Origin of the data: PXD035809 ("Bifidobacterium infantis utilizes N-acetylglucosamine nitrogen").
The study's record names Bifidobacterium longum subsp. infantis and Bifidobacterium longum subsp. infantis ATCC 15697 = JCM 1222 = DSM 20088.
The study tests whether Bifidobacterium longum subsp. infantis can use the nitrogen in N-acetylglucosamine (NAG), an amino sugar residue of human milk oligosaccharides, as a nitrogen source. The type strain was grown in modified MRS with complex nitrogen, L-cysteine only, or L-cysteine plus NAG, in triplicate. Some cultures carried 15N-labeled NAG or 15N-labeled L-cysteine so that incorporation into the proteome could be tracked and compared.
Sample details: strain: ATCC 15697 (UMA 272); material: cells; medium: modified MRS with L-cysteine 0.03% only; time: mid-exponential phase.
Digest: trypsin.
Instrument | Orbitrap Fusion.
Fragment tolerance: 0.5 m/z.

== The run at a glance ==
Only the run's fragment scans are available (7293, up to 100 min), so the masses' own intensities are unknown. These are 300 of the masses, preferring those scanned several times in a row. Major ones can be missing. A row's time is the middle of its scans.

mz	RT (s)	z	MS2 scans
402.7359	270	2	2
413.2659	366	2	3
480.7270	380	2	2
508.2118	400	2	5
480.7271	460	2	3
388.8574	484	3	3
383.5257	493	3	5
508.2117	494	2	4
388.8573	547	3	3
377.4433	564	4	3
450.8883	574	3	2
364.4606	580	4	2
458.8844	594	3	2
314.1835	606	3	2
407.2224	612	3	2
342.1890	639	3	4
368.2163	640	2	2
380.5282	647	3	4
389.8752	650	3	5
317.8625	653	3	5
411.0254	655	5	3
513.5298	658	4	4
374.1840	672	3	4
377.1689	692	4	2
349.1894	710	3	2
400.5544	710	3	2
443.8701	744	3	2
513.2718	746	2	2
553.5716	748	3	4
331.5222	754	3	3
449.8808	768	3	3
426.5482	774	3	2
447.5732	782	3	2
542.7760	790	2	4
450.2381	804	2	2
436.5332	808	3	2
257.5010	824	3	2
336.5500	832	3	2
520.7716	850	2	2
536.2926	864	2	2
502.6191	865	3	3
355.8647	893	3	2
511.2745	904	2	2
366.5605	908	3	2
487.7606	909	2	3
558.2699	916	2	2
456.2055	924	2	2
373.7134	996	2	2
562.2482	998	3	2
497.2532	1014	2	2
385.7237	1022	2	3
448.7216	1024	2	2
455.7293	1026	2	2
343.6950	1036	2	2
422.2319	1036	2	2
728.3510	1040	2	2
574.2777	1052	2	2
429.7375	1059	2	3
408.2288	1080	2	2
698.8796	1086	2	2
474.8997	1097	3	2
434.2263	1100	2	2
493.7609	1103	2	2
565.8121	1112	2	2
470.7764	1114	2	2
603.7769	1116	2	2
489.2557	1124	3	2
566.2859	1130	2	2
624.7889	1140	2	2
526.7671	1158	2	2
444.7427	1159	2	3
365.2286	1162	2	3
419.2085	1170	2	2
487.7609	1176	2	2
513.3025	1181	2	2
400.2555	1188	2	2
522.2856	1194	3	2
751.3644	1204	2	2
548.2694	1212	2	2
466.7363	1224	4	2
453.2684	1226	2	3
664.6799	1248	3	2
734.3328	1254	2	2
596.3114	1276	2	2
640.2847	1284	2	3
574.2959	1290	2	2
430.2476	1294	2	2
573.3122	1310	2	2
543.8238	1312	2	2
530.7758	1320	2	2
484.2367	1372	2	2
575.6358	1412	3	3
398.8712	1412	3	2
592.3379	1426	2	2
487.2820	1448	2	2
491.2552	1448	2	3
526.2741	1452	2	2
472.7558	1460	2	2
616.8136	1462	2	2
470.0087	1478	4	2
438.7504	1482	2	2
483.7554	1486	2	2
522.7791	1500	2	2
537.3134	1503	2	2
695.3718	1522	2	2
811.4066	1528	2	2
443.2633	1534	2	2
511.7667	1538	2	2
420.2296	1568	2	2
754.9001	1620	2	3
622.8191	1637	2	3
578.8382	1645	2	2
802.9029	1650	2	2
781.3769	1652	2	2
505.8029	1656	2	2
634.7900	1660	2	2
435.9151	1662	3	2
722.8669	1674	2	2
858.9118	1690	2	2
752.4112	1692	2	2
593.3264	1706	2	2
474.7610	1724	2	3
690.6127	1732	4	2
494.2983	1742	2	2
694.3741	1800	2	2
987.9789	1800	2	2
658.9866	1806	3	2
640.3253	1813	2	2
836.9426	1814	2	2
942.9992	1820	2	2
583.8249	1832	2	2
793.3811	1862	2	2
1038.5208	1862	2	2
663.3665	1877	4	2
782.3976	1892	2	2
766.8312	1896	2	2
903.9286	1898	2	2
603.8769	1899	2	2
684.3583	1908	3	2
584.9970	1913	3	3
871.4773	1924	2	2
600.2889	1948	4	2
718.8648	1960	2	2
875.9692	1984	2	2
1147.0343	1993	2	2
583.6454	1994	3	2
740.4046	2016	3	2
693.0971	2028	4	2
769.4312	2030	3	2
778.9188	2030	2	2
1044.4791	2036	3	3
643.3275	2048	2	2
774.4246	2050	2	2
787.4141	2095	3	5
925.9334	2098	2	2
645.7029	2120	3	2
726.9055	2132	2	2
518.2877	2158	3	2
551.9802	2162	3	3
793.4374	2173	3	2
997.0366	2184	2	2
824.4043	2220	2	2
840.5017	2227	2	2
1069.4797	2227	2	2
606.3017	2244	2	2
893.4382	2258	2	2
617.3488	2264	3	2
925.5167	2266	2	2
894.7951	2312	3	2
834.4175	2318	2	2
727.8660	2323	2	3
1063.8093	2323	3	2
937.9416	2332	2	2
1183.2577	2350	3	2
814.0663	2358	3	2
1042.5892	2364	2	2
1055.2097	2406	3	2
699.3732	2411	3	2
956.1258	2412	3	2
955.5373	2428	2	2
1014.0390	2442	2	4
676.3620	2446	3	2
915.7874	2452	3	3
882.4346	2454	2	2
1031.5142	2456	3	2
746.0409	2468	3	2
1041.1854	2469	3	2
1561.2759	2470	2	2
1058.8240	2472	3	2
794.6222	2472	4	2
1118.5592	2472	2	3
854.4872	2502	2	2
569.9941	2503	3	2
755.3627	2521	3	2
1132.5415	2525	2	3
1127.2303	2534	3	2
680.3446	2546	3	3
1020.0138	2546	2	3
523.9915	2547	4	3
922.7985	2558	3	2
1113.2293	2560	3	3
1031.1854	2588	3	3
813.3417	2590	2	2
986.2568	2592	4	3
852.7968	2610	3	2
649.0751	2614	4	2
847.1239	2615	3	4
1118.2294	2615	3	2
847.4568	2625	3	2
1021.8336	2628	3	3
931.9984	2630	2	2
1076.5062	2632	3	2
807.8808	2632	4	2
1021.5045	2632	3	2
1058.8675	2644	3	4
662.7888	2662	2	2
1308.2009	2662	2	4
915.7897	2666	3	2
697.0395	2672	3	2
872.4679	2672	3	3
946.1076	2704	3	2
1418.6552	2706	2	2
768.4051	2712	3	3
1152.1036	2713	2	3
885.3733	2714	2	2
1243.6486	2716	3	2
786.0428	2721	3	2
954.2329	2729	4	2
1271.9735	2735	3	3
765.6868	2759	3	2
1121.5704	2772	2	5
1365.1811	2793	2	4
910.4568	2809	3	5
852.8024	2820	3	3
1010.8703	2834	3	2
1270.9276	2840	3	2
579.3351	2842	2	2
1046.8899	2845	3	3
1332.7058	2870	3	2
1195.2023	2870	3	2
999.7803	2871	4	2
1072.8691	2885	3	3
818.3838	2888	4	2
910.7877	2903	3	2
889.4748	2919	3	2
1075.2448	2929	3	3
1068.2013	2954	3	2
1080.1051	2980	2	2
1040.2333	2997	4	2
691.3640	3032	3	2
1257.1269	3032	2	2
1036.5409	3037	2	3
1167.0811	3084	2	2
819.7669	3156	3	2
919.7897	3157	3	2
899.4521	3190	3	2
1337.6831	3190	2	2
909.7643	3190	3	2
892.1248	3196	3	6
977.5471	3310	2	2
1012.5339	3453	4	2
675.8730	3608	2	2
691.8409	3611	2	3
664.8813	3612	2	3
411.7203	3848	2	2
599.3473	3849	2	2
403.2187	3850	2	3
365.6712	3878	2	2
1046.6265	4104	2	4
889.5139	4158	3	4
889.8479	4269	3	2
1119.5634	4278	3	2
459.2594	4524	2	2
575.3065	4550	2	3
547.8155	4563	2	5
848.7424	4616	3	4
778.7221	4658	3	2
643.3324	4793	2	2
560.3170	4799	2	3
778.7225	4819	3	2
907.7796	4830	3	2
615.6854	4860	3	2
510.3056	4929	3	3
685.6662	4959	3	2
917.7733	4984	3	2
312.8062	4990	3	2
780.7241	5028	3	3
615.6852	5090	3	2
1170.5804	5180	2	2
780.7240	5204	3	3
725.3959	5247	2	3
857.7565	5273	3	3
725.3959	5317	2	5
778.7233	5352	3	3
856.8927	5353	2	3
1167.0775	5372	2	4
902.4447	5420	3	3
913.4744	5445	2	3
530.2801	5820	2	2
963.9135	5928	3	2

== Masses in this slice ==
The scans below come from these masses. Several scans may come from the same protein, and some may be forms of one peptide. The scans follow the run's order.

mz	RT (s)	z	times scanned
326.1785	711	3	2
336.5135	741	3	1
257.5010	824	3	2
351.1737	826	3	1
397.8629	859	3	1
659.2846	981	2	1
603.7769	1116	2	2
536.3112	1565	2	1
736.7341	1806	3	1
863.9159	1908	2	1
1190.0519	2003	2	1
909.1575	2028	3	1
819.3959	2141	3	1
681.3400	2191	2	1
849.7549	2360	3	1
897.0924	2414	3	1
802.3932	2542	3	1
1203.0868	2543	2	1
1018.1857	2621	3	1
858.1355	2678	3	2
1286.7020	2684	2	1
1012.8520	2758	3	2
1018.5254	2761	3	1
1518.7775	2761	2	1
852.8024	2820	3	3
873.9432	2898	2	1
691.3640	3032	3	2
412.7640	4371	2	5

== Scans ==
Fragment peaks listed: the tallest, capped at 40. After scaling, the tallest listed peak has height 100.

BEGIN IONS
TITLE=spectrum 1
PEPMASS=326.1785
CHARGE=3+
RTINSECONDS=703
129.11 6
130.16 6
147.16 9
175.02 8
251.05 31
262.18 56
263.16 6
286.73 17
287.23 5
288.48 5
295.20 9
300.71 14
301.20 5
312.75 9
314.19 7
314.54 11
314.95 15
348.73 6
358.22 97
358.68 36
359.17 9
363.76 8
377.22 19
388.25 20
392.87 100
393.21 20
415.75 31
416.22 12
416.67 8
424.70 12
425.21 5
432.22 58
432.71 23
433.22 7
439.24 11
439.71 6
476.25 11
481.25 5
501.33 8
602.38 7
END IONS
Marked peaks: y1 +K 147.16; y2 +D 262.18; y3 +D 377.22; y4 +V 476.25; y5^2 +L 295.20; y6^2 +H 363.76; y7^2 +H 432.22; b3 +LHH 388.25; b4 +L 501.33; b5^2 +V 300.71; b6^2 +D 358.22; b7^2 +D 415.75; y1-18 129.11; b4^2 or b2 251.05
Suggested sequence: LHHLVDDK
Est. probability: 99%
Alternatives: none close

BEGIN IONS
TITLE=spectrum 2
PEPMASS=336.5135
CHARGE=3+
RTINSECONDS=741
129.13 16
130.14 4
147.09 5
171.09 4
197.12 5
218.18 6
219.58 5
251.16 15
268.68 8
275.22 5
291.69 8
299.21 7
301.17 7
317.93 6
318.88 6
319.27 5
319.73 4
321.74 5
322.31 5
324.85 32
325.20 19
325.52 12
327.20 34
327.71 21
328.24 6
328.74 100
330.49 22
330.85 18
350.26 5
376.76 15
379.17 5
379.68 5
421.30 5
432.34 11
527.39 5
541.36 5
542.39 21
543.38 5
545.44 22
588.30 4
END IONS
Marked peaks: no ion series assigned
Suggested sequence: unknown

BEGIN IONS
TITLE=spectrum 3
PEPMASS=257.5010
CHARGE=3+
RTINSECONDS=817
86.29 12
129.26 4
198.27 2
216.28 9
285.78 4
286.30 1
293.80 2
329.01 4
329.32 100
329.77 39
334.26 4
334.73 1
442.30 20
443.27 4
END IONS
Marked peaks: y4 442.30; y5^2 +K 285.78; b3 or y6^2 329.32; immonium L/I 86.29; y4+i 443.27
Suggested sequence: ISKPGLR
Est. probability: 80%
Alternatives: none close

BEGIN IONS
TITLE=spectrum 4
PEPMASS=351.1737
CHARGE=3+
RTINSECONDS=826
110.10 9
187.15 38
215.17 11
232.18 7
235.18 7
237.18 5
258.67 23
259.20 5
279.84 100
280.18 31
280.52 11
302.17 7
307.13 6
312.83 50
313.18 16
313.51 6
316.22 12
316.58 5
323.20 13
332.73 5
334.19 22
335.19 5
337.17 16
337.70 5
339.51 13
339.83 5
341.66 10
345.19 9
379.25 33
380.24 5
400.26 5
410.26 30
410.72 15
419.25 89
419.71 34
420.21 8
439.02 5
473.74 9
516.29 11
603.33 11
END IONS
Marked peaks: y2 +GR 232.18; y3 +F 379.25; y4 +H 516.29; y4^2 258.67; y5 +S 603.33; y5^2 302.17; y7^2 +HP 419.25; y7^3 279.84; y8^3 +V 312.83; b2 +DV 215.17; b6^2 337.17; b3-18 334.19; a2 187.15; p-18^3 345.19; immonium H 110.10; y3+i 380.24
Suggested sequence: DVHPSHFGR
Est. probability: 99%
Alternatives: none close

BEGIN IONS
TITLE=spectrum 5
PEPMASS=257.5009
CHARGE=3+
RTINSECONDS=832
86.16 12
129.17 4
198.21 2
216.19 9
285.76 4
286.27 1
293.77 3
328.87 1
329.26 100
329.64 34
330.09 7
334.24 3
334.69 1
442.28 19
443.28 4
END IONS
Marked peaks: y4 442.28; y5^2 +K 285.76; y6^2 +S 329.64; immonium L/I 86.16; y4+i 443.28
Suggested sequence: ISKPGLR
Est. probability: 80%
Alternatives: none close

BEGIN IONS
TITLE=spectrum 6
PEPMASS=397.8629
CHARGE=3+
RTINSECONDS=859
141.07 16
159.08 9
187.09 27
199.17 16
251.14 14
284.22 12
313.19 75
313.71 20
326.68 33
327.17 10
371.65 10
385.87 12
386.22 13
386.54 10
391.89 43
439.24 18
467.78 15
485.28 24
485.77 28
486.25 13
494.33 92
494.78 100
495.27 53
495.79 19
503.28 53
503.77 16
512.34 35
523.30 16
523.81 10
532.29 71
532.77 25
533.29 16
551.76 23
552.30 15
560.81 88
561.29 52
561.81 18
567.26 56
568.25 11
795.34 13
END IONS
Marked peaks: y2 +HK 284.22; y3^2 +L 199.17; y4 +D 512.34; y5^2 +I 313.19; y7^2 +HD 439.24; y8^2 +Q 503.28; y9^2 +D 560.81; b2 +AD 187.09; b5 +QHD 567.26; b7 +ID 795.34; b9^2 +LH 523.30; a2 159.08; p-18^3 391.89; b5+i 568.25
Suggested sequence: ADQHDIDLHK
Est. probability: 99%
Alternatives: none close

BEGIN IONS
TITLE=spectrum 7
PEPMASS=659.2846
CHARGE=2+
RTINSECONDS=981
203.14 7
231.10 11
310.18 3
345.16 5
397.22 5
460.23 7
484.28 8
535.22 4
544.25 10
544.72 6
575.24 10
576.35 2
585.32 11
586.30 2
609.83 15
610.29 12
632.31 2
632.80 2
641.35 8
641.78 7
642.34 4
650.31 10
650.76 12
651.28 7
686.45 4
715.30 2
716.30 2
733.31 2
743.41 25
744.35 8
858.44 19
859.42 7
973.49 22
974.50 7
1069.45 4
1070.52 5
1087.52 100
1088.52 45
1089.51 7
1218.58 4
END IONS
Marked peaks: y2 +YK 310.18; y3 +S 397.22; y4 +S 484.28; y5 +T 585.32; y6 +T 686.45; y7 +G 743.41; y8 +D 858.44; y9 +D 973.49; y10 +N 1087.52; y10^2 544.25; y11 +M 1218.58; y11^2 609.83; b2 +VM 231.10; b3 +N 345.16; b4 +D 460.23; b5 +D 575.24; b6 +G 632.31; b7 +T 733.31; y10-18 1069.45; y10-17 1070.52; y10-18^2 535.22; b7-18 715.30; b7-17 716.30; a2 203.14; p-18^2 650.31; b5+i 576.35; y5+i 586.30; y7+i 744.35; y8+i 859.42; y9+i 974.50; y10+i 1088.52
Suggested sequence: VMNDDGTTSSYK
Est. probability: 99%
Alternatives: none close

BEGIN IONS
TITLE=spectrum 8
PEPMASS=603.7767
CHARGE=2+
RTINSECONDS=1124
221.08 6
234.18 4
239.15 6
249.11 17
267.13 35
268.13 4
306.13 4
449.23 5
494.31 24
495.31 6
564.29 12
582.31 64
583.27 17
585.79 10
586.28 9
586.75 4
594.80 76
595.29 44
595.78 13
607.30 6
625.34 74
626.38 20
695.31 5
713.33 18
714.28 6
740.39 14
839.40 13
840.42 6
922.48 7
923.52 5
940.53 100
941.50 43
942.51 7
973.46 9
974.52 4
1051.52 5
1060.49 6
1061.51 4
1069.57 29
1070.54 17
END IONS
Marked peaks: y2 +SK 234.18; y4 +PY 494.31; y5 +M 625.34; y6 +D 740.39; y7 +V 839.40; y8 +T 940.53; y9 +E 1069.57; b2 +HE 267.13; b5 +TVD 582.31; b6 +M 713.33; b8 +PY 973.46; b9 +S 1060.49; y5-18 607.30; y8-18 922.48; y9-18 1051.52; b2-18 249.11; b4-18 449.23; b5-18 564.29; b6-18 695.31; a2 239.15; p-18^2 594.80; y4+i 495.31; b5+i 583.27; y5+i 626.38; b6+i 714.28; y7+i 840.42; y8+i 941.50; b8+i 974.52; b9+i 1061.51; y9+i 1070.54
Suggested sequence: HETVDMPYSK
Est. probability: 99%
Alternatives: none close

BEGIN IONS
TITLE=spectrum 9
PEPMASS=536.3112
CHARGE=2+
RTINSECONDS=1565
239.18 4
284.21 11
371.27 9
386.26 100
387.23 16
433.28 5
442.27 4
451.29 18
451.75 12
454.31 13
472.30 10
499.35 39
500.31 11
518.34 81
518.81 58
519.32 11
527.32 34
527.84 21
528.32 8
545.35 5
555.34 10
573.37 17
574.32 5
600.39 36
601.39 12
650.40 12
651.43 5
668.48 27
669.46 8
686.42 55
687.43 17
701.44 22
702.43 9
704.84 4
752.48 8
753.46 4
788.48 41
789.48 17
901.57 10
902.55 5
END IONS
Marked peaks: y3 +PNR 386.26; y4 +L 499.35; y5 +T 600.39; y6 +T 701.44; y7 +S 788.48; y8 +L 901.57; y8^2 451.29; b3 +GLL 284.21; b4 +S 371.27; b5 +T 472.30; b6 +T 573.37; b7 +L 686.42; y8-18^2 442.27; b5-18 454.31; b6-18 555.34; b7-18 668.48; a6 545.35; p-18^2 527.32; y3+i 387.23; y4+i 500.31; b6+i 574.32; y5+i 601.39; b7-18+i 669.46; b7+i 687.43; y6+i 702.43; y7+i 789.48; y8+i 902.55
Suggested sequence: GLLSTTLPNR
Est. probability: 99%
Alternatives: none close

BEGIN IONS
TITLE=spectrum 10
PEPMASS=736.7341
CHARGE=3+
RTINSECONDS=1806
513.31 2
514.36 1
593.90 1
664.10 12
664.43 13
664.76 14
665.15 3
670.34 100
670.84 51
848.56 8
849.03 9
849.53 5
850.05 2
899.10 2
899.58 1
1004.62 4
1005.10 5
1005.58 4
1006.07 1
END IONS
Marked peaks: y12^2 664.76; y16^2 848.56; y19^2 +PNT 1004.62; b13^2 or y19^3 670.34
Suggested sequence: AEPNTPVATPVFDGVKPEVLK
Est. probability: 60%
Alternatives: none close

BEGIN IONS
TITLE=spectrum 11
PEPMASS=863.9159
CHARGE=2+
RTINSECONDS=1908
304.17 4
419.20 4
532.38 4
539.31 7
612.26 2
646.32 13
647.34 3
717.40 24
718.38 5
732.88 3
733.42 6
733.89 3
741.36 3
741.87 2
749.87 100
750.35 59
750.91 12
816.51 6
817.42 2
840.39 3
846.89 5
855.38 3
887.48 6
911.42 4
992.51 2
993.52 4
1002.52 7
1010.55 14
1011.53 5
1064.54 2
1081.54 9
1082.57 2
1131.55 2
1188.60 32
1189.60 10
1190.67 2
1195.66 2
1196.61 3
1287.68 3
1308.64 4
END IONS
Marked peaks: y2 +ER 304.17; y3 +D 419.20; y4 +L 532.38; y5 +N 646.32; y6 +A 717.40; y7 +V 816.51; y8 +A 887.48; y9 +D 1002.52; y10 +E 1131.55; y11 +G 1188.60; y12 +V 1287.68; y14^2 +PN 749.87; b5 539.31; b8 +GED 840.39; b9 +A 911.42; b10 +V 1010.55; b11 +A 1081.54; b12 +N 1195.66; b13 +L 1308.64; b10-18 992.51; b10-17 993.52; b11-17 1064.54; y5+i 647.34; y6+i 718.38; y7+i 817.42; b10+i 1011.53; b11+i 1082.57; y11+i 1189.60
Suggested sequence: DLPNVGEDAVANLDER
Est. probability: 99%
Alternatives: none close

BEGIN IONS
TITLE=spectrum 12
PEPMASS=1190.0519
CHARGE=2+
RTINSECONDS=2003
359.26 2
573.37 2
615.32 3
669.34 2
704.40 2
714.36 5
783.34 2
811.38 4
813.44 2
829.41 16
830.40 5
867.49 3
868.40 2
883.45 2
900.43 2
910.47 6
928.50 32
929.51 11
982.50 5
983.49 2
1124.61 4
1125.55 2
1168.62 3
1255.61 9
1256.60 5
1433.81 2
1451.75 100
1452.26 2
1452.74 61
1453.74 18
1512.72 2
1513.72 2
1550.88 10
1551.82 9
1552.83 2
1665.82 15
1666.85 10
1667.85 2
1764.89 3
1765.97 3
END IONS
Marked peaks: y3 +SPR 359.26; y5 +DV 573.37; y6 +M 704.40; y7 +Y 867.49; y8 +D 982.50; y10 +SV 1168.62; y11 +S 1255.61; y13 +PV 1451.75; y14 +V 1550.88; y15 +D 1665.82; y16 +V 1764.89; b6 615.32; b7 +V 714.36; b8 +D 829.41; b9 +V 928.50; b11 +PV 1124.61; b15 1512.72; y13-18 1433.81; b8-18 811.38; b9-18 910.47; b8+i 830.40; y7+i 868.40; b9+i 929.51; y8+i 983.49; b11+i 1125.55; y11+i 1256.60; b15+i 1513.72; y14+i 1551.82; y15+i 1666.85; y16+i 1765.97
Suggested sequence: VGEEEAVDVPVSSVDYMDVSPR
Est. probability: 99%
Alternatives: none close

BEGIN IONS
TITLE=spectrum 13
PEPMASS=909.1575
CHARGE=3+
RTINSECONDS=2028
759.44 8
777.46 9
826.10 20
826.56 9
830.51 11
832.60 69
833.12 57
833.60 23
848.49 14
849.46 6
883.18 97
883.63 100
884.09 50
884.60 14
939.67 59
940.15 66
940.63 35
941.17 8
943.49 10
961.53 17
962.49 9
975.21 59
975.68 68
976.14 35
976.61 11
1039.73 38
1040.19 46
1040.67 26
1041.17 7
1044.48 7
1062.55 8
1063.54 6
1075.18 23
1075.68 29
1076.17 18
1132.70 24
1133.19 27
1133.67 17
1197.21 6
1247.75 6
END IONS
Marked peaks: y15^2 832.60; y16^2 +T 883.18; y17^2 +I 939.67; y18^2 +A 975.21; y19^2 +E 1039.73; y20^2 +A 1075.18; y21^2 +D 1132.70; b7 777.46; b8 +A 848.49; b9 +I 961.53; b10 +T 1062.55; b7-18 759.44; b9-18 943.49; b10-18 1044.48; b8+i 849.46; b9+i 962.49; b10+i 1063.54
Suggested sequence: MTTQDAEAITPQSLINIRPVNATIK
Est. probability: 90%
Alternatives: none close

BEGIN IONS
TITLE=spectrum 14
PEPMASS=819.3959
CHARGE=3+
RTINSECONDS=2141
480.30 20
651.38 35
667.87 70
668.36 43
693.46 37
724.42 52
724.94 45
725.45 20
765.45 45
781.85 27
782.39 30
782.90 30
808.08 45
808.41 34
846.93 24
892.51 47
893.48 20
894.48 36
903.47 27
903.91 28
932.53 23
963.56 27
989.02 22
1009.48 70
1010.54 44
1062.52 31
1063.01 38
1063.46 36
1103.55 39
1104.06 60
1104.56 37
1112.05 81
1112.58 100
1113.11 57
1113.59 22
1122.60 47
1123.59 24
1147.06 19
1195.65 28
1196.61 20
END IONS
Marked peaks: y4 480.30; y6 +GN 651.38; y7 +N 765.45; y8 +E 894.48; y9 +D 1009.48; y10 +L 1122.60; y14^2 782.90; b6 693.46; b8 +AQ 892.51; b9 +A 963.56; b12^2 +NQE 667.87; b13^2 +L 724.42; b14^2 +D 781.85; b16^2 +EN 903.91; b19^2 +GNF 1062.52; b20^2 +V 1112.05; b8+i 893.48; y9+i 1010.54; y10+i 1123.59
Suggested sequence: DLDHVIAQANQELDENGNFVSK
Est. probability: 99%
Alternatives: none close

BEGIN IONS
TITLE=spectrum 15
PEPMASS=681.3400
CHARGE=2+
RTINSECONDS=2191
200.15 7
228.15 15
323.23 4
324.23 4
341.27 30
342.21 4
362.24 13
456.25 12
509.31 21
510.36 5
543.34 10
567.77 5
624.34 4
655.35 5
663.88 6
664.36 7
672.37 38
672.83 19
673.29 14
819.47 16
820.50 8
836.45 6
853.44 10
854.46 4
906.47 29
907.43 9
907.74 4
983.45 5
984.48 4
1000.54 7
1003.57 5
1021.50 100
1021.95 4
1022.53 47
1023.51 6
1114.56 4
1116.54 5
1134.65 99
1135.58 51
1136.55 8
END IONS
Marked peaks: y3 +NTK 362.24; y4 +F 509.31; y6 +FY 819.47; y7 +S 906.47; y8 +D 1021.50; y9 +L 1134.65; y9^2 567.77; y10^2 +L 624.34; b2 +NL 228.15; b3 +L 341.27; b4 +D 456.25; b5 +S 543.34; b7 +FY 853.44; b8 +F 1000.54; b9 +N 1114.56; y5-17 655.35; y8-18 1003.57; y9-18 1116.54; b3-18 323.23; b7-17 836.45; b8-17 983.45; a2 200.15; y4+i 510.36; y6+i 820.50; b7+i 854.46; y7+i 907.43; b8-17+i 984.48; y9+i 1135.58
Suggested sequence: NLLDSFYFNTK
Est. probability: 99%
Alternatives: none close

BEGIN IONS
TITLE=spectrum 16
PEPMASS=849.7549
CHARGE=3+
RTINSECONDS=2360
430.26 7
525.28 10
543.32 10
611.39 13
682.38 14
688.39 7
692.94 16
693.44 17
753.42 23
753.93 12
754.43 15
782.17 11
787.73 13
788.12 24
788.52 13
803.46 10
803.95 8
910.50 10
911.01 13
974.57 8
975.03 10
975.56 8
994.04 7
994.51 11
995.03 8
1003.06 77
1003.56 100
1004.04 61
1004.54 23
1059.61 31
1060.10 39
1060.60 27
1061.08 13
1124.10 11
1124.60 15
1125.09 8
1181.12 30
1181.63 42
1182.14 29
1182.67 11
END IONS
Marked peaks: y5 611.39; y6 +A 682.38; y7 +A 753.42; y13^2 688.39; y14^2 +M 753.93; y15^2 +V 803.46; y17^2 +TI 910.50; y18^2 +Q 974.57; y19^2 +G 1003.06; y20^2 +L 1059.61; y21^2 +E 1124.10; y22^2 +N 1181.12; y22^3 788.12; b4 430.26; b5 +L 543.32; y19-18^2 994.04; b5-18 525.28
Suggested sequence: SVNELGQTIVMVTHDAVAASYADR
Est. probability: 99%
Alternatives: none close

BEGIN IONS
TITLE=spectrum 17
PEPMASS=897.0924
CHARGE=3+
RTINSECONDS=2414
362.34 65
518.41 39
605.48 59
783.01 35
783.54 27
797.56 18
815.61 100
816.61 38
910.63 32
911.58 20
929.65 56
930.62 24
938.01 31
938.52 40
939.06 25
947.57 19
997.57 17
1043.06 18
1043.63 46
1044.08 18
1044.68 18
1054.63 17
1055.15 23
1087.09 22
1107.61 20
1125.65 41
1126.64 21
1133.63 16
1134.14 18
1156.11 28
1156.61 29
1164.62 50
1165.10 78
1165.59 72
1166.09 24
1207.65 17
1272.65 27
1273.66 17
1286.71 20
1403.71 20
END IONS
Marked peaks: y3 +TNK 362.34; y5 +GV 518.41; y6 +S 605.48; y8 +PL 815.61; y9 +N 929.65; y10 +N 1043.63; y12 +DQ 1286.71; y14^2 +FM 783.01; y19^2 1054.63; y21^2 +GT 1133.63; b8 910.63; b9 +S 997.57; b10 +Q 1125.65; b11 +F 1272.65; b12 +M 1403.71; b16^2 938.01; b18^2 +PL 1043.06; b21^2 +SGV 1164.62; b10-18 1107.61; b7 or y8-18 797.56; y8+i 816.61; y9+i 930.62; b10+i 1126.64; b11+i 1273.66
Suggested sequence: EFFGTSQLSQFMDQNNPLSGVTNK
Est. probability: 99%
Alternatives: none close

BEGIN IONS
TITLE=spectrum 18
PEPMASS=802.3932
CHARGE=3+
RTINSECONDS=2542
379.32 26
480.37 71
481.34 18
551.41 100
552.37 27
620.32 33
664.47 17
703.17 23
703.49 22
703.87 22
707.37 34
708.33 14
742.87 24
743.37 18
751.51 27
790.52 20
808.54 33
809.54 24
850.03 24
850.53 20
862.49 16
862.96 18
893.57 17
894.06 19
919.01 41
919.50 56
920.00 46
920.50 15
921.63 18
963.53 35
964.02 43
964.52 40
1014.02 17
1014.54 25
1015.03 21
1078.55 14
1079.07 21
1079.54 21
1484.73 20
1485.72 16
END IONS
Marked peaks: y3 +FGR 379.32; y4 +T 480.37; y5 +A 551.41; y6 +L 664.47; y7 +S 751.51; y8 +G 808.54; y9 +I 921.63; y17^2 850.03; y18^2 +S 893.57; y20^2 +IE 1015.03; b5 620.32; b6 +S 707.37; b14 1484.73; b14^2 742.87; b19^2 963.53; b20^2 +T 1014.02; b17-18^2 862.49; b18-18^2 919.01; b21-18^2 1078.55; y8-18 or b15-18^2 790.52; y4+i 481.34; y5+i 552.37; b6+i 708.33; b14+i 1485.72
Suggested sequence: MC[+45.9877]PIESPEGPNIGLIGSLATFGR
Est. probability: 90%
Alternatives: none close

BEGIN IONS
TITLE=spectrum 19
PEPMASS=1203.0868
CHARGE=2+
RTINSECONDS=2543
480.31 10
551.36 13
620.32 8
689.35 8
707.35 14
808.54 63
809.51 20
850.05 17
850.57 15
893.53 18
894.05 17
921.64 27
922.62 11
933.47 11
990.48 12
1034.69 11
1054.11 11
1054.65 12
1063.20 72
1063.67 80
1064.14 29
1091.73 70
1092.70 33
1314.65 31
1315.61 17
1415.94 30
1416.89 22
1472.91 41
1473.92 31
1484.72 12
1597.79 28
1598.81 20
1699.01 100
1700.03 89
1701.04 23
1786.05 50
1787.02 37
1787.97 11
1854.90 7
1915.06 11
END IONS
The same neutral mass as scan 18, in a different charge state and at about the same time. The peaks in common include that scan's b6, b14, y4, y5, y8, y9, y17^2 and y18^2.
Marked peaks: y4 480.31; y5 +A 551.36; y8 +GSL 808.54; y9 +I 921.64; y10 +L 1034.69; y11 +G 1091.73; y14 +PNI 1415.94; y15 +G 1472.91; y17 +PE 1699.01; y17^2 850.05; y18 +S 1786.05; y18^2 893.53; y19 +E 1915.06; y21^2 +PI 1063.20; b5 620.32; b6 +S 707.35; b8 +PE 933.47; b9 +G 990.48; b12 +PNI 1314.65; b14 +GL 1484.72; b15 +I 1597.79; b18 +GSL 1854.90; y21-18^2 1054.11; b6-18 689.35; y8+i 809.51; y9+i 922.62; y11+i 1092.70; b12+i 1315.61; y14+i 1416.89; y15+i 1473.92; b15+i 1598.81; y17+i 1700.03; y18+i 1787.02
Suggested sequence: MC[+45.9877]PIESPEGPNIGLIGSLATFGR
Est. probability: 90%
Alternatives: none close

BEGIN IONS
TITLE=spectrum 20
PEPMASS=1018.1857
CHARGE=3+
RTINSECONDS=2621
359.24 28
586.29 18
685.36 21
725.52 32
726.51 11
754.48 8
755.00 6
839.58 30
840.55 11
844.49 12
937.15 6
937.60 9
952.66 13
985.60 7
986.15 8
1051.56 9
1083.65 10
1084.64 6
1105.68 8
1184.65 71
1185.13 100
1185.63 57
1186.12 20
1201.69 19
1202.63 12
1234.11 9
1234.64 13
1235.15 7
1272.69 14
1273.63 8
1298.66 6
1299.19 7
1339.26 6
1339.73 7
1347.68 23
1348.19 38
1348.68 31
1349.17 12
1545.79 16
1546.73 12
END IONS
Marked peaks: y3 +PSR 359.24; y7 725.52; y8 +N 839.58; y9 +L 952.66; y10 +M 1083.65; y14^2 754.48; b7 844.49; b10 +PFL 1201.69; b11 +A 1272.69; b14 +DGT 1545.79; b18^2 985.60; b25^2 1347.68; y7+i 726.51; y8+i 840.55; y10+i 1084.64; b10+i 1202.63; b11+i 1273.63; b14+i 1546.73
Suggested sequence: ILPEEDM[+15.9949]PFLADGTPVDIMLNPLGVPSR
Est. probability: 90%
Alternatives: none close

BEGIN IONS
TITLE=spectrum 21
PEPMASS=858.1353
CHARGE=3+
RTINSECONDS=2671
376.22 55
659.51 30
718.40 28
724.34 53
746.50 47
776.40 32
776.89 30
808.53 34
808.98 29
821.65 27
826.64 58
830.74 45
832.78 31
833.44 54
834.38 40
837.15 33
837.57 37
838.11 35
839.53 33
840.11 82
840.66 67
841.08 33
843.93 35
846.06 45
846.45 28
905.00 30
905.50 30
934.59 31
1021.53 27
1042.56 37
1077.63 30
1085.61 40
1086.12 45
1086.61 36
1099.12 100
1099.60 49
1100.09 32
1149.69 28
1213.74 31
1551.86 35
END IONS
Marked peaks: y3 +TQK 376.22; y6 +GLL 659.51; y7 +S 746.50; y8 +S 833.44; y9 +T 934.59; y10 +S 1021.53; y22^2 1085.61; b16 1551.86; b16^2 776.40; b22^2 1042.56; b23^2 +L 1099.12; b24^2 +T 1149.69; b25^2 +Q 1213.74; b19-18^2 905.00
Suggested sequence: SDSLPM[+15.9949]PLGGLGIAIISTSSGLLTQK
Est. probability: 90%
Alternatives: none close

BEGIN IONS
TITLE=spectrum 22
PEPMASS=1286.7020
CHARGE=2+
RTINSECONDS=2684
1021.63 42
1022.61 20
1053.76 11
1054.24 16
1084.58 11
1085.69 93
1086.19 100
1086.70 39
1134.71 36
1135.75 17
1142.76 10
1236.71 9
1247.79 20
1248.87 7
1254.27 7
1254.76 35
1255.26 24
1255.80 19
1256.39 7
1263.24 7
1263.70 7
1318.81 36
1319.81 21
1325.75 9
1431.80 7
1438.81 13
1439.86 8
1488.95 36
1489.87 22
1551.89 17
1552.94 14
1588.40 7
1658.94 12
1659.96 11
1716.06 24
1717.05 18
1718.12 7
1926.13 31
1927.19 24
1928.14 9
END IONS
The same neutral mass as scan 21, at another charge and at about the same time. The peaks in common include that scan's b16, y10 and y22^2.
Marked peaks: y10 1021.63; y11 +I 1134.71; y12 +I 1247.79; y13 +A 1318.81; y14 +I 1431.80; y15 +G 1488.95; y17 +GL 1658.94; y18 +G 1716.06; y20 +PL 1926.13; y22^2 +PM[+15.9949] 1085.69; b11 1084.58; b13 +GI 1254.76; b14 +A 1325.75; b15 +I 1438.81; b16 +I 1551.89; b13-18 1236.71; y10+i 1022.61; y11+i 1135.75; y12+i 1248.87; y13+i 1319.81; b15+i 1439.86; y15+i 1489.87; b16+i 1552.94; y17+i 1659.96; y18+i 1717.05; y20+i 1927.19
Suggested sequence: SDSLPM[+15.9949]PLGGLGIAIISTSSGLLTQK
Est. probability: 90%
Alternatives: none close

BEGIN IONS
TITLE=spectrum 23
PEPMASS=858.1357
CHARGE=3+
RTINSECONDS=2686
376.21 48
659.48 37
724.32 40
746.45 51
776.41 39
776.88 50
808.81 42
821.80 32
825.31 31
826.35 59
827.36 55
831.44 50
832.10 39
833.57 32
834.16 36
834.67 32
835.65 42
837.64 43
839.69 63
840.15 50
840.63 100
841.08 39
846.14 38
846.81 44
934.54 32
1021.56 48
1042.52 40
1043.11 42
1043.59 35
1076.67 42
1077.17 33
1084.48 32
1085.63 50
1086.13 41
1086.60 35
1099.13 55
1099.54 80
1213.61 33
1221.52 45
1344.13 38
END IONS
The same precursor as scan 21 and at about the same time. Shared peaks include scan 21's b25^2, y3, y6, y7, y8, y9, y10 and y22^2.
Marked peaks: y3 +TQK 376.21; y6 +GLL 659.48; y7 +S 746.45; y8 +S 833.57; y9 +T 934.54; y10 +S 1021.56; y22^2 1085.63; b11 1084.48; b16^2 776.88; b22^2 1042.52; b23^2 +L 1099.54; b25^2 +TQ 1213.61
Suggested sequence: SDSLPM[+15.9949]PLGGLGIAIISTSSGLLTQK
Est. probability: 90%
Alternatives: none close

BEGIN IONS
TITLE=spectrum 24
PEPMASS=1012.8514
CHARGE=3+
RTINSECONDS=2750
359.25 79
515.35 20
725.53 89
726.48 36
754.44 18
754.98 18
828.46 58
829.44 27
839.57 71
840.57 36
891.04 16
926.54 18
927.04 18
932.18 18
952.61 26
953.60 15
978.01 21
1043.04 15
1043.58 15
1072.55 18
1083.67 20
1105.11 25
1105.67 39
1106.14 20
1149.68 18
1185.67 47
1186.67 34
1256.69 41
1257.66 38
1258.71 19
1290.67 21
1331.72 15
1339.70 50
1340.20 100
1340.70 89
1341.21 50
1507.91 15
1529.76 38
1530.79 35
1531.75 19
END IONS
Compared with scan 20, the neutral mass is about 16.00 Da lighter. Recurring here: scan 20's y3, y7, y8, y9, y10 and y14^2. Moved by the same mass, divided by the ion's charge: that scan's b7 to 828.46, b10 to 1185.67, b11 to 1256.69, b14 to 1529.76, b25^2 to 1339.70.
Marked peaks: y3 +PSR 359.25; y5 +GV 515.35; y7 +PL 725.53; y8 +N 839.57; y9 +L 952.61; y10 +M 1083.67; y14 1507.91; y14^2 754.44; y17^2 +DGT 891.04; y18^2 +A 926.54; y21^2 +PFL 1105.11; b7 828.46; b9 +PF 1072.55; b10 +L 1185.67; b11 +A 1256.69; b14 +DGT 1529.76; b19^2 1043.04; b25^2 1339.70; y7+i 726.48; b7+i 829.44; y8+i 840.57; y9+i 953.60; b10+i 1186.67; b11+i 1257.66; b14+i 1530.79
Suggested sequence: ILPEEDMPFLADGTPVDIMLNPLGVPSR
Est. probability: 90%
Alternatives: none close

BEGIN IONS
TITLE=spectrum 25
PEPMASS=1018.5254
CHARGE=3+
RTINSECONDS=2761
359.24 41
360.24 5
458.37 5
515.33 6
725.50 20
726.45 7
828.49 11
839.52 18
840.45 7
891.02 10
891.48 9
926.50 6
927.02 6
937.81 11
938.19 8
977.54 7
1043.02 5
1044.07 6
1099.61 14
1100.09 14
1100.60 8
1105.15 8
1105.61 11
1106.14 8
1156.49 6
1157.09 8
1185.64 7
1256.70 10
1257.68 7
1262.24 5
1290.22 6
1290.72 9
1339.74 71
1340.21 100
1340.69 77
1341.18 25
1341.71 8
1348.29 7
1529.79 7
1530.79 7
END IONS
Marked peaks: y3 +PSR 359.24; y4 +V 458.37; y5 +G 515.33; y7 +PL 725.50; y8 +N 839.52; y10 +M[+15.9949]L 1099.61; b7 828.49; b10 +PFL 1185.64; b11 +A 1256.70; b14 +DGT 1529.79; b18^2 977.54; y3+i 360.24; y7+i 726.45; y8+i 840.45; b11+i 1257.68; b14+i 1530.79
Suggested sequence: ILPEEDMPFLADGTPVDIM[+15.9949]LNPLGVPSR as its M+1 isotope
Est. probability: 90%
Alternatives: none close

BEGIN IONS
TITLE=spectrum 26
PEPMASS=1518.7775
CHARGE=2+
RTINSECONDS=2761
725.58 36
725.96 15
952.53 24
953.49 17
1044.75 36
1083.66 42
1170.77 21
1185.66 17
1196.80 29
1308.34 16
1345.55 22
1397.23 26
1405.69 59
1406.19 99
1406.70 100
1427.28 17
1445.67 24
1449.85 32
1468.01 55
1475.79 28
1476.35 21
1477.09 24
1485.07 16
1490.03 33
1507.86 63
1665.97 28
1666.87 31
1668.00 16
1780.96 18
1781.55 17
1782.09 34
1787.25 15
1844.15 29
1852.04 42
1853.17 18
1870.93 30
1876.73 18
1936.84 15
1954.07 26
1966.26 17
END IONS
The same neutral mass as scan 24, at another charge and at about the same time. The peaks in common include scan 24's b10, y7, y9, y10 and y14.
Marked peaks: y7 725.58; y9 +LN 952.53; y10 +M 1083.66; y11 +I 1196.80; y14 +PVD 1507.86; y16 +GT 1665.97; y17 +D 1780.96; y18 +A 1852.04; y22^2 1170.77; y26^2 1406.19; b10 1185.66; b18 1954.07; y9+i 953.49; y16+i 1666.87; y18+i 1853.17
Suggested sequence: ILPEEDMPFLADGTPVDIMLNPLGVPSR
Est. probability: 90%
Alternatives: none close

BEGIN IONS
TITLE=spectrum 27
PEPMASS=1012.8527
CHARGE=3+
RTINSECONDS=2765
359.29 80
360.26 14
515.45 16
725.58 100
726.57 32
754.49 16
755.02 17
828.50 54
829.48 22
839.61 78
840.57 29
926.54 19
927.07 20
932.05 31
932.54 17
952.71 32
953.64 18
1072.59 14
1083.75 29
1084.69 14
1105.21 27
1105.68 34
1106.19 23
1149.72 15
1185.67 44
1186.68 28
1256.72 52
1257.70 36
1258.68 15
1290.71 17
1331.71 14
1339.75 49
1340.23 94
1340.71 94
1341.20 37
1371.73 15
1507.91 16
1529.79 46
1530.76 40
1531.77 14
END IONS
The same precursor as scan 24 and at about the same time. Shared peaks include scan 24's y7, y8, y9, y10, y14, y14^2, y18^2 and y21^2.
Marked peaks: y3 +PSR 359.29; y5 +GV 515.45; y7 +PL 725.58; y8 +N 839.61; y9 +L 952.71; y10 +M 1083.75; y14 1507.91; y14^2 754.49; y18^2 926.54; y21^2 +PFL 1105.21; b7 828.50; b9 +PF 1072.59; b10 +L 1185.67; b11 +A 1256.72; b12 +D 1371.73; b14 +GT 1529.79; b25^2 1339.75; y3+i 360.26; y7+i 726.57; b7+i 829.48; y8+i 840.57; y9+i 953.64; y10+i 1084.69; b10+i 1186.68; b11+i 1257.70; b14+i 1530.76
Suggested sequence: ILPEEDMPFLADGTPVDIMLNPLGVPSR
Est. probability: 90%
Alternatives: none close

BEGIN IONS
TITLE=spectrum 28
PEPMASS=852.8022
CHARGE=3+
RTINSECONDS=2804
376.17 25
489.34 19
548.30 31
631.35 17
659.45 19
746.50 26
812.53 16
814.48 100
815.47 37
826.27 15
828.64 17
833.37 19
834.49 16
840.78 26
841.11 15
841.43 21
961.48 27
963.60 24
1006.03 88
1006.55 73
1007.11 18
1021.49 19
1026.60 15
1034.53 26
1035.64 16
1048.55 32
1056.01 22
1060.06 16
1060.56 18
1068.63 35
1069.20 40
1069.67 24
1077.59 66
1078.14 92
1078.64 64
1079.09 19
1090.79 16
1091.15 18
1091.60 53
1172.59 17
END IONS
Against scan 21, the neutral mass is about 16.00 Da lighter. Recurring here: that scan's y3, y6, y7, y8 and y10. Moved by the same mass, divided by the ion's charge: scan 21's b22^2 to 1034.53, b23^2 to 1091.15, y22^2 to 1077.59.
Marked peaks: y3 +TQK 376.17; y4 +L 489.34; y6 +GL 659.45; y7 +S 746.50; y8 +S 833.37; y10 +ST 1021.49; y20^2 963.60; y22^2 +PM 1077.59; b6 631.35; b8 +PL 841.43; b11 +GGL 1068.63; b22^2 1034.53; b23^2 +L 1091.15
Suggested sequence: SDSLPMPLGGLGIAIISTSSGLLTQK
Est. probability: 90%
Alternatives: none close

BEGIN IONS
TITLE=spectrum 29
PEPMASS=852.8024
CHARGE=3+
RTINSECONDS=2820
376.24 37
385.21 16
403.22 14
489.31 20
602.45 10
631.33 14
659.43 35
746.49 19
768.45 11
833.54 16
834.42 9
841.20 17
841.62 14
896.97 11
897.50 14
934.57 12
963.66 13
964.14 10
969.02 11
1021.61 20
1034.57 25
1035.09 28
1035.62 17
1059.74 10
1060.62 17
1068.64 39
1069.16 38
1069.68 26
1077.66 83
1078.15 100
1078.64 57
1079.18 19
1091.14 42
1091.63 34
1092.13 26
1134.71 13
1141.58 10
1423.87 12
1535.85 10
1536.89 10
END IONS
Same precursor as scan 28 and at about the same time. The peaks in common include that scan's y3, y4, y6, y7, y8, y10, y20^2 and y22^2.
Marked peaks: y3 +TQK 376.24; y4 +L 489.31; y5 +L 602.45; y6 +G 659.43; y7 +S 746.49; y8 +S 833.54; y9 +T 934.57; y10 +S 1021.61; y11 +I 1134.71; y20^2 963.66; y22^2 +PM 1077.66; b4 403.22; b6 +PM 631.33; b11 1068.64; b16 1535.85; b16^2 768.45; b22^2 1034.57; b23^2 +L 1091.14; b24^2 +T 1141.58; b4-18 385.21; b19-18^2 896.97; b21-18^2 969.02; y8+i 834.42; b16+i 1536.89
Suggested sequence: SDSLPMPLGGLGIAIISTSSGLLTQK
Est. probability: 99%
Alternatives: none close

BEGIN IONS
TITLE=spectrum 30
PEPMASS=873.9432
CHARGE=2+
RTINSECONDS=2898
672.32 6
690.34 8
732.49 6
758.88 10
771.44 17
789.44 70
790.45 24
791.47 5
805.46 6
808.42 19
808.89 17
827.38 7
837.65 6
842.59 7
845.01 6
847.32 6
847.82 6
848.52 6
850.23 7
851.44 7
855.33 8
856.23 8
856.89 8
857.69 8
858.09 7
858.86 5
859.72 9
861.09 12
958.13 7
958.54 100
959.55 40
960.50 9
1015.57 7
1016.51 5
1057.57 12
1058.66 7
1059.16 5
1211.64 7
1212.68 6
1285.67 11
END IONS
Marked peaks: y7 732.49; y9 +PE 958.54; y10 +V 1057.57; y12 +DL 1285.67; b7 690.34; b8 +V 789.44; b10 +PE 1015.57; b12 +PV 1211.64; b7-18 672.32; b8-18 771.44; b8+i 790.45; y9+i 959.55; b10+i 1016.51; y10+i 1058.66; b12+i 1212.68
Suggested sequence: SAFGVDLVPEPVC[+45.9877]VGVL
Est. probability: 90%
Alternatives: none close

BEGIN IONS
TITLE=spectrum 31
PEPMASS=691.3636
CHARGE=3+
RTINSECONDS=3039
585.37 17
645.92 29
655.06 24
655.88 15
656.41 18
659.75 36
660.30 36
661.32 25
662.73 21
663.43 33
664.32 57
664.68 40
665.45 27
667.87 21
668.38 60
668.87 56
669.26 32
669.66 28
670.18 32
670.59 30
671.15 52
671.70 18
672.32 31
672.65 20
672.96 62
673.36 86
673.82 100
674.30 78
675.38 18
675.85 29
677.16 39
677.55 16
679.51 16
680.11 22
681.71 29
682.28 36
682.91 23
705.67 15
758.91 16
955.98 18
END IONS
Marked peaks: no ion series assigned
Suggested sequence: unknown

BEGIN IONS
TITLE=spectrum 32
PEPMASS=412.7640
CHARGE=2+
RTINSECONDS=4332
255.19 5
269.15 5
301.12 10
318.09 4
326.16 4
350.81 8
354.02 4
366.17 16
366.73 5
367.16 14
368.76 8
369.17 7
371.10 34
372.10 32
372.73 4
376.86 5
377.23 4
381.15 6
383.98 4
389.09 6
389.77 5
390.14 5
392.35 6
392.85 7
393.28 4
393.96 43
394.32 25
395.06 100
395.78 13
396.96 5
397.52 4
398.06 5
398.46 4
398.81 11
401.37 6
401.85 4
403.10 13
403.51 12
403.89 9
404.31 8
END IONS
Marked peaks: no ion series assigned
Suggested sequence: unassigned

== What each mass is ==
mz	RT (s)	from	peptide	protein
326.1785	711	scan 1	LHHLVDDK	rpoB
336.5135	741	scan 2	unknown	-
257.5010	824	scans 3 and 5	ISKPGLR (uncertain)	rpsH, if the peptide is right
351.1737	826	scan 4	DVHPSHFGR	rpoB
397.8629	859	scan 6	ADQHDIDLHK	rpoB
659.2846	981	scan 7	VMNDDGTTSSYK	rpoB
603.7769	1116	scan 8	HETVDMPYSK	rpsH
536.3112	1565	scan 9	GLLSTTLPNR	rpoB
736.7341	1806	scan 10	AEPNTPVATPVFDGVKPEVLK (uncertain)	rpoB, if the peptide is right
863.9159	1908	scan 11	DLPNVGEDAVANLDER	rpoB
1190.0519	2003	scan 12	VGEEEAVDVPVSSVDYMDVSPR	rpoB
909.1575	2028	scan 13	MTTQDAEAITPQSLINIRPVNATIK	rpoB
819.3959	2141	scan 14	DLDHVIAQANQELDENGNFVSK	rpoB
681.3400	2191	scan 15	NLLDSFYFNTK	rpoB
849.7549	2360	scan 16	SVNELGQTIVMVTHDAVAASYADR	ABC transporter related (B7GSU1)
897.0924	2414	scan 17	EFFGTSQLSQFMDQNNPLSGVTNK	rpoB
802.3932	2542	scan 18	MC[+45.9877]PIESPEGPNIGLIGSLATFGR	rpoB
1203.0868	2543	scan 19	MC[+45.9877]PIESPEGPNIGLIGSLATFGR	rpoB
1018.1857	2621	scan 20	ILPEEDM[+15.9949]PFLADGTPVDIMLNPLGVPSR	rpoB
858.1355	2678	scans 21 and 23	SDSLPM[+15.9949]PLGGLGIAIISTSSGLLTQK	rpsH
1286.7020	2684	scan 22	SDSLPM[+15.9949]PLGGLGIAIISTSSGLLTQK	rpsH
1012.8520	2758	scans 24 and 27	ILPEEDMPFLADGTPVDIMLNPLGVPSR	rpoB
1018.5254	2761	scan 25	ILPEEDMPFLADGTPVDIM[+15.9949]LNPLGVPSR as its M+1 isotope	rpoB
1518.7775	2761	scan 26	ILPEEDMPFLADGTPVDIMLNPLGVPSR	rpoB
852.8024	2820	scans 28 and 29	SDSLPMPLGGLGIAIISTSSGLLTQK	rpsH
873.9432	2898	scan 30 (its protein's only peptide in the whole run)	SAFGVDLVPEPVC[+45.9877]VGVL	murB (rests on one peptide)
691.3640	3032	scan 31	unknown	-
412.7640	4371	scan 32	unknown	-

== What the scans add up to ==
- Scans 1, 4, 6, 7, 9, 11, 12, 13, 14, 15, 17, 18, 19, 20, 24, 25, 26 and 27: 13 peptides of DNA-directed RNA polymerase subunit beta (rpoB, B7GUG7). These scans cover residues 16-25, 290-300, 401-449, 471-502, 533-554, 560-581, 657-668, 769-784, 899-926, 989-998 and 1035-1042 of its 1187 residues. Scan 10 may belong here too.
- Scans 8, 21, 22, 23, 28 and 29: 2 peptides of Small ribosomal subunit protein uS8 (rpsH, B7GNC6). These scans cover residues 22-31 and 91-116 of its 132 residues. Scans 3 and 5 may belong here too.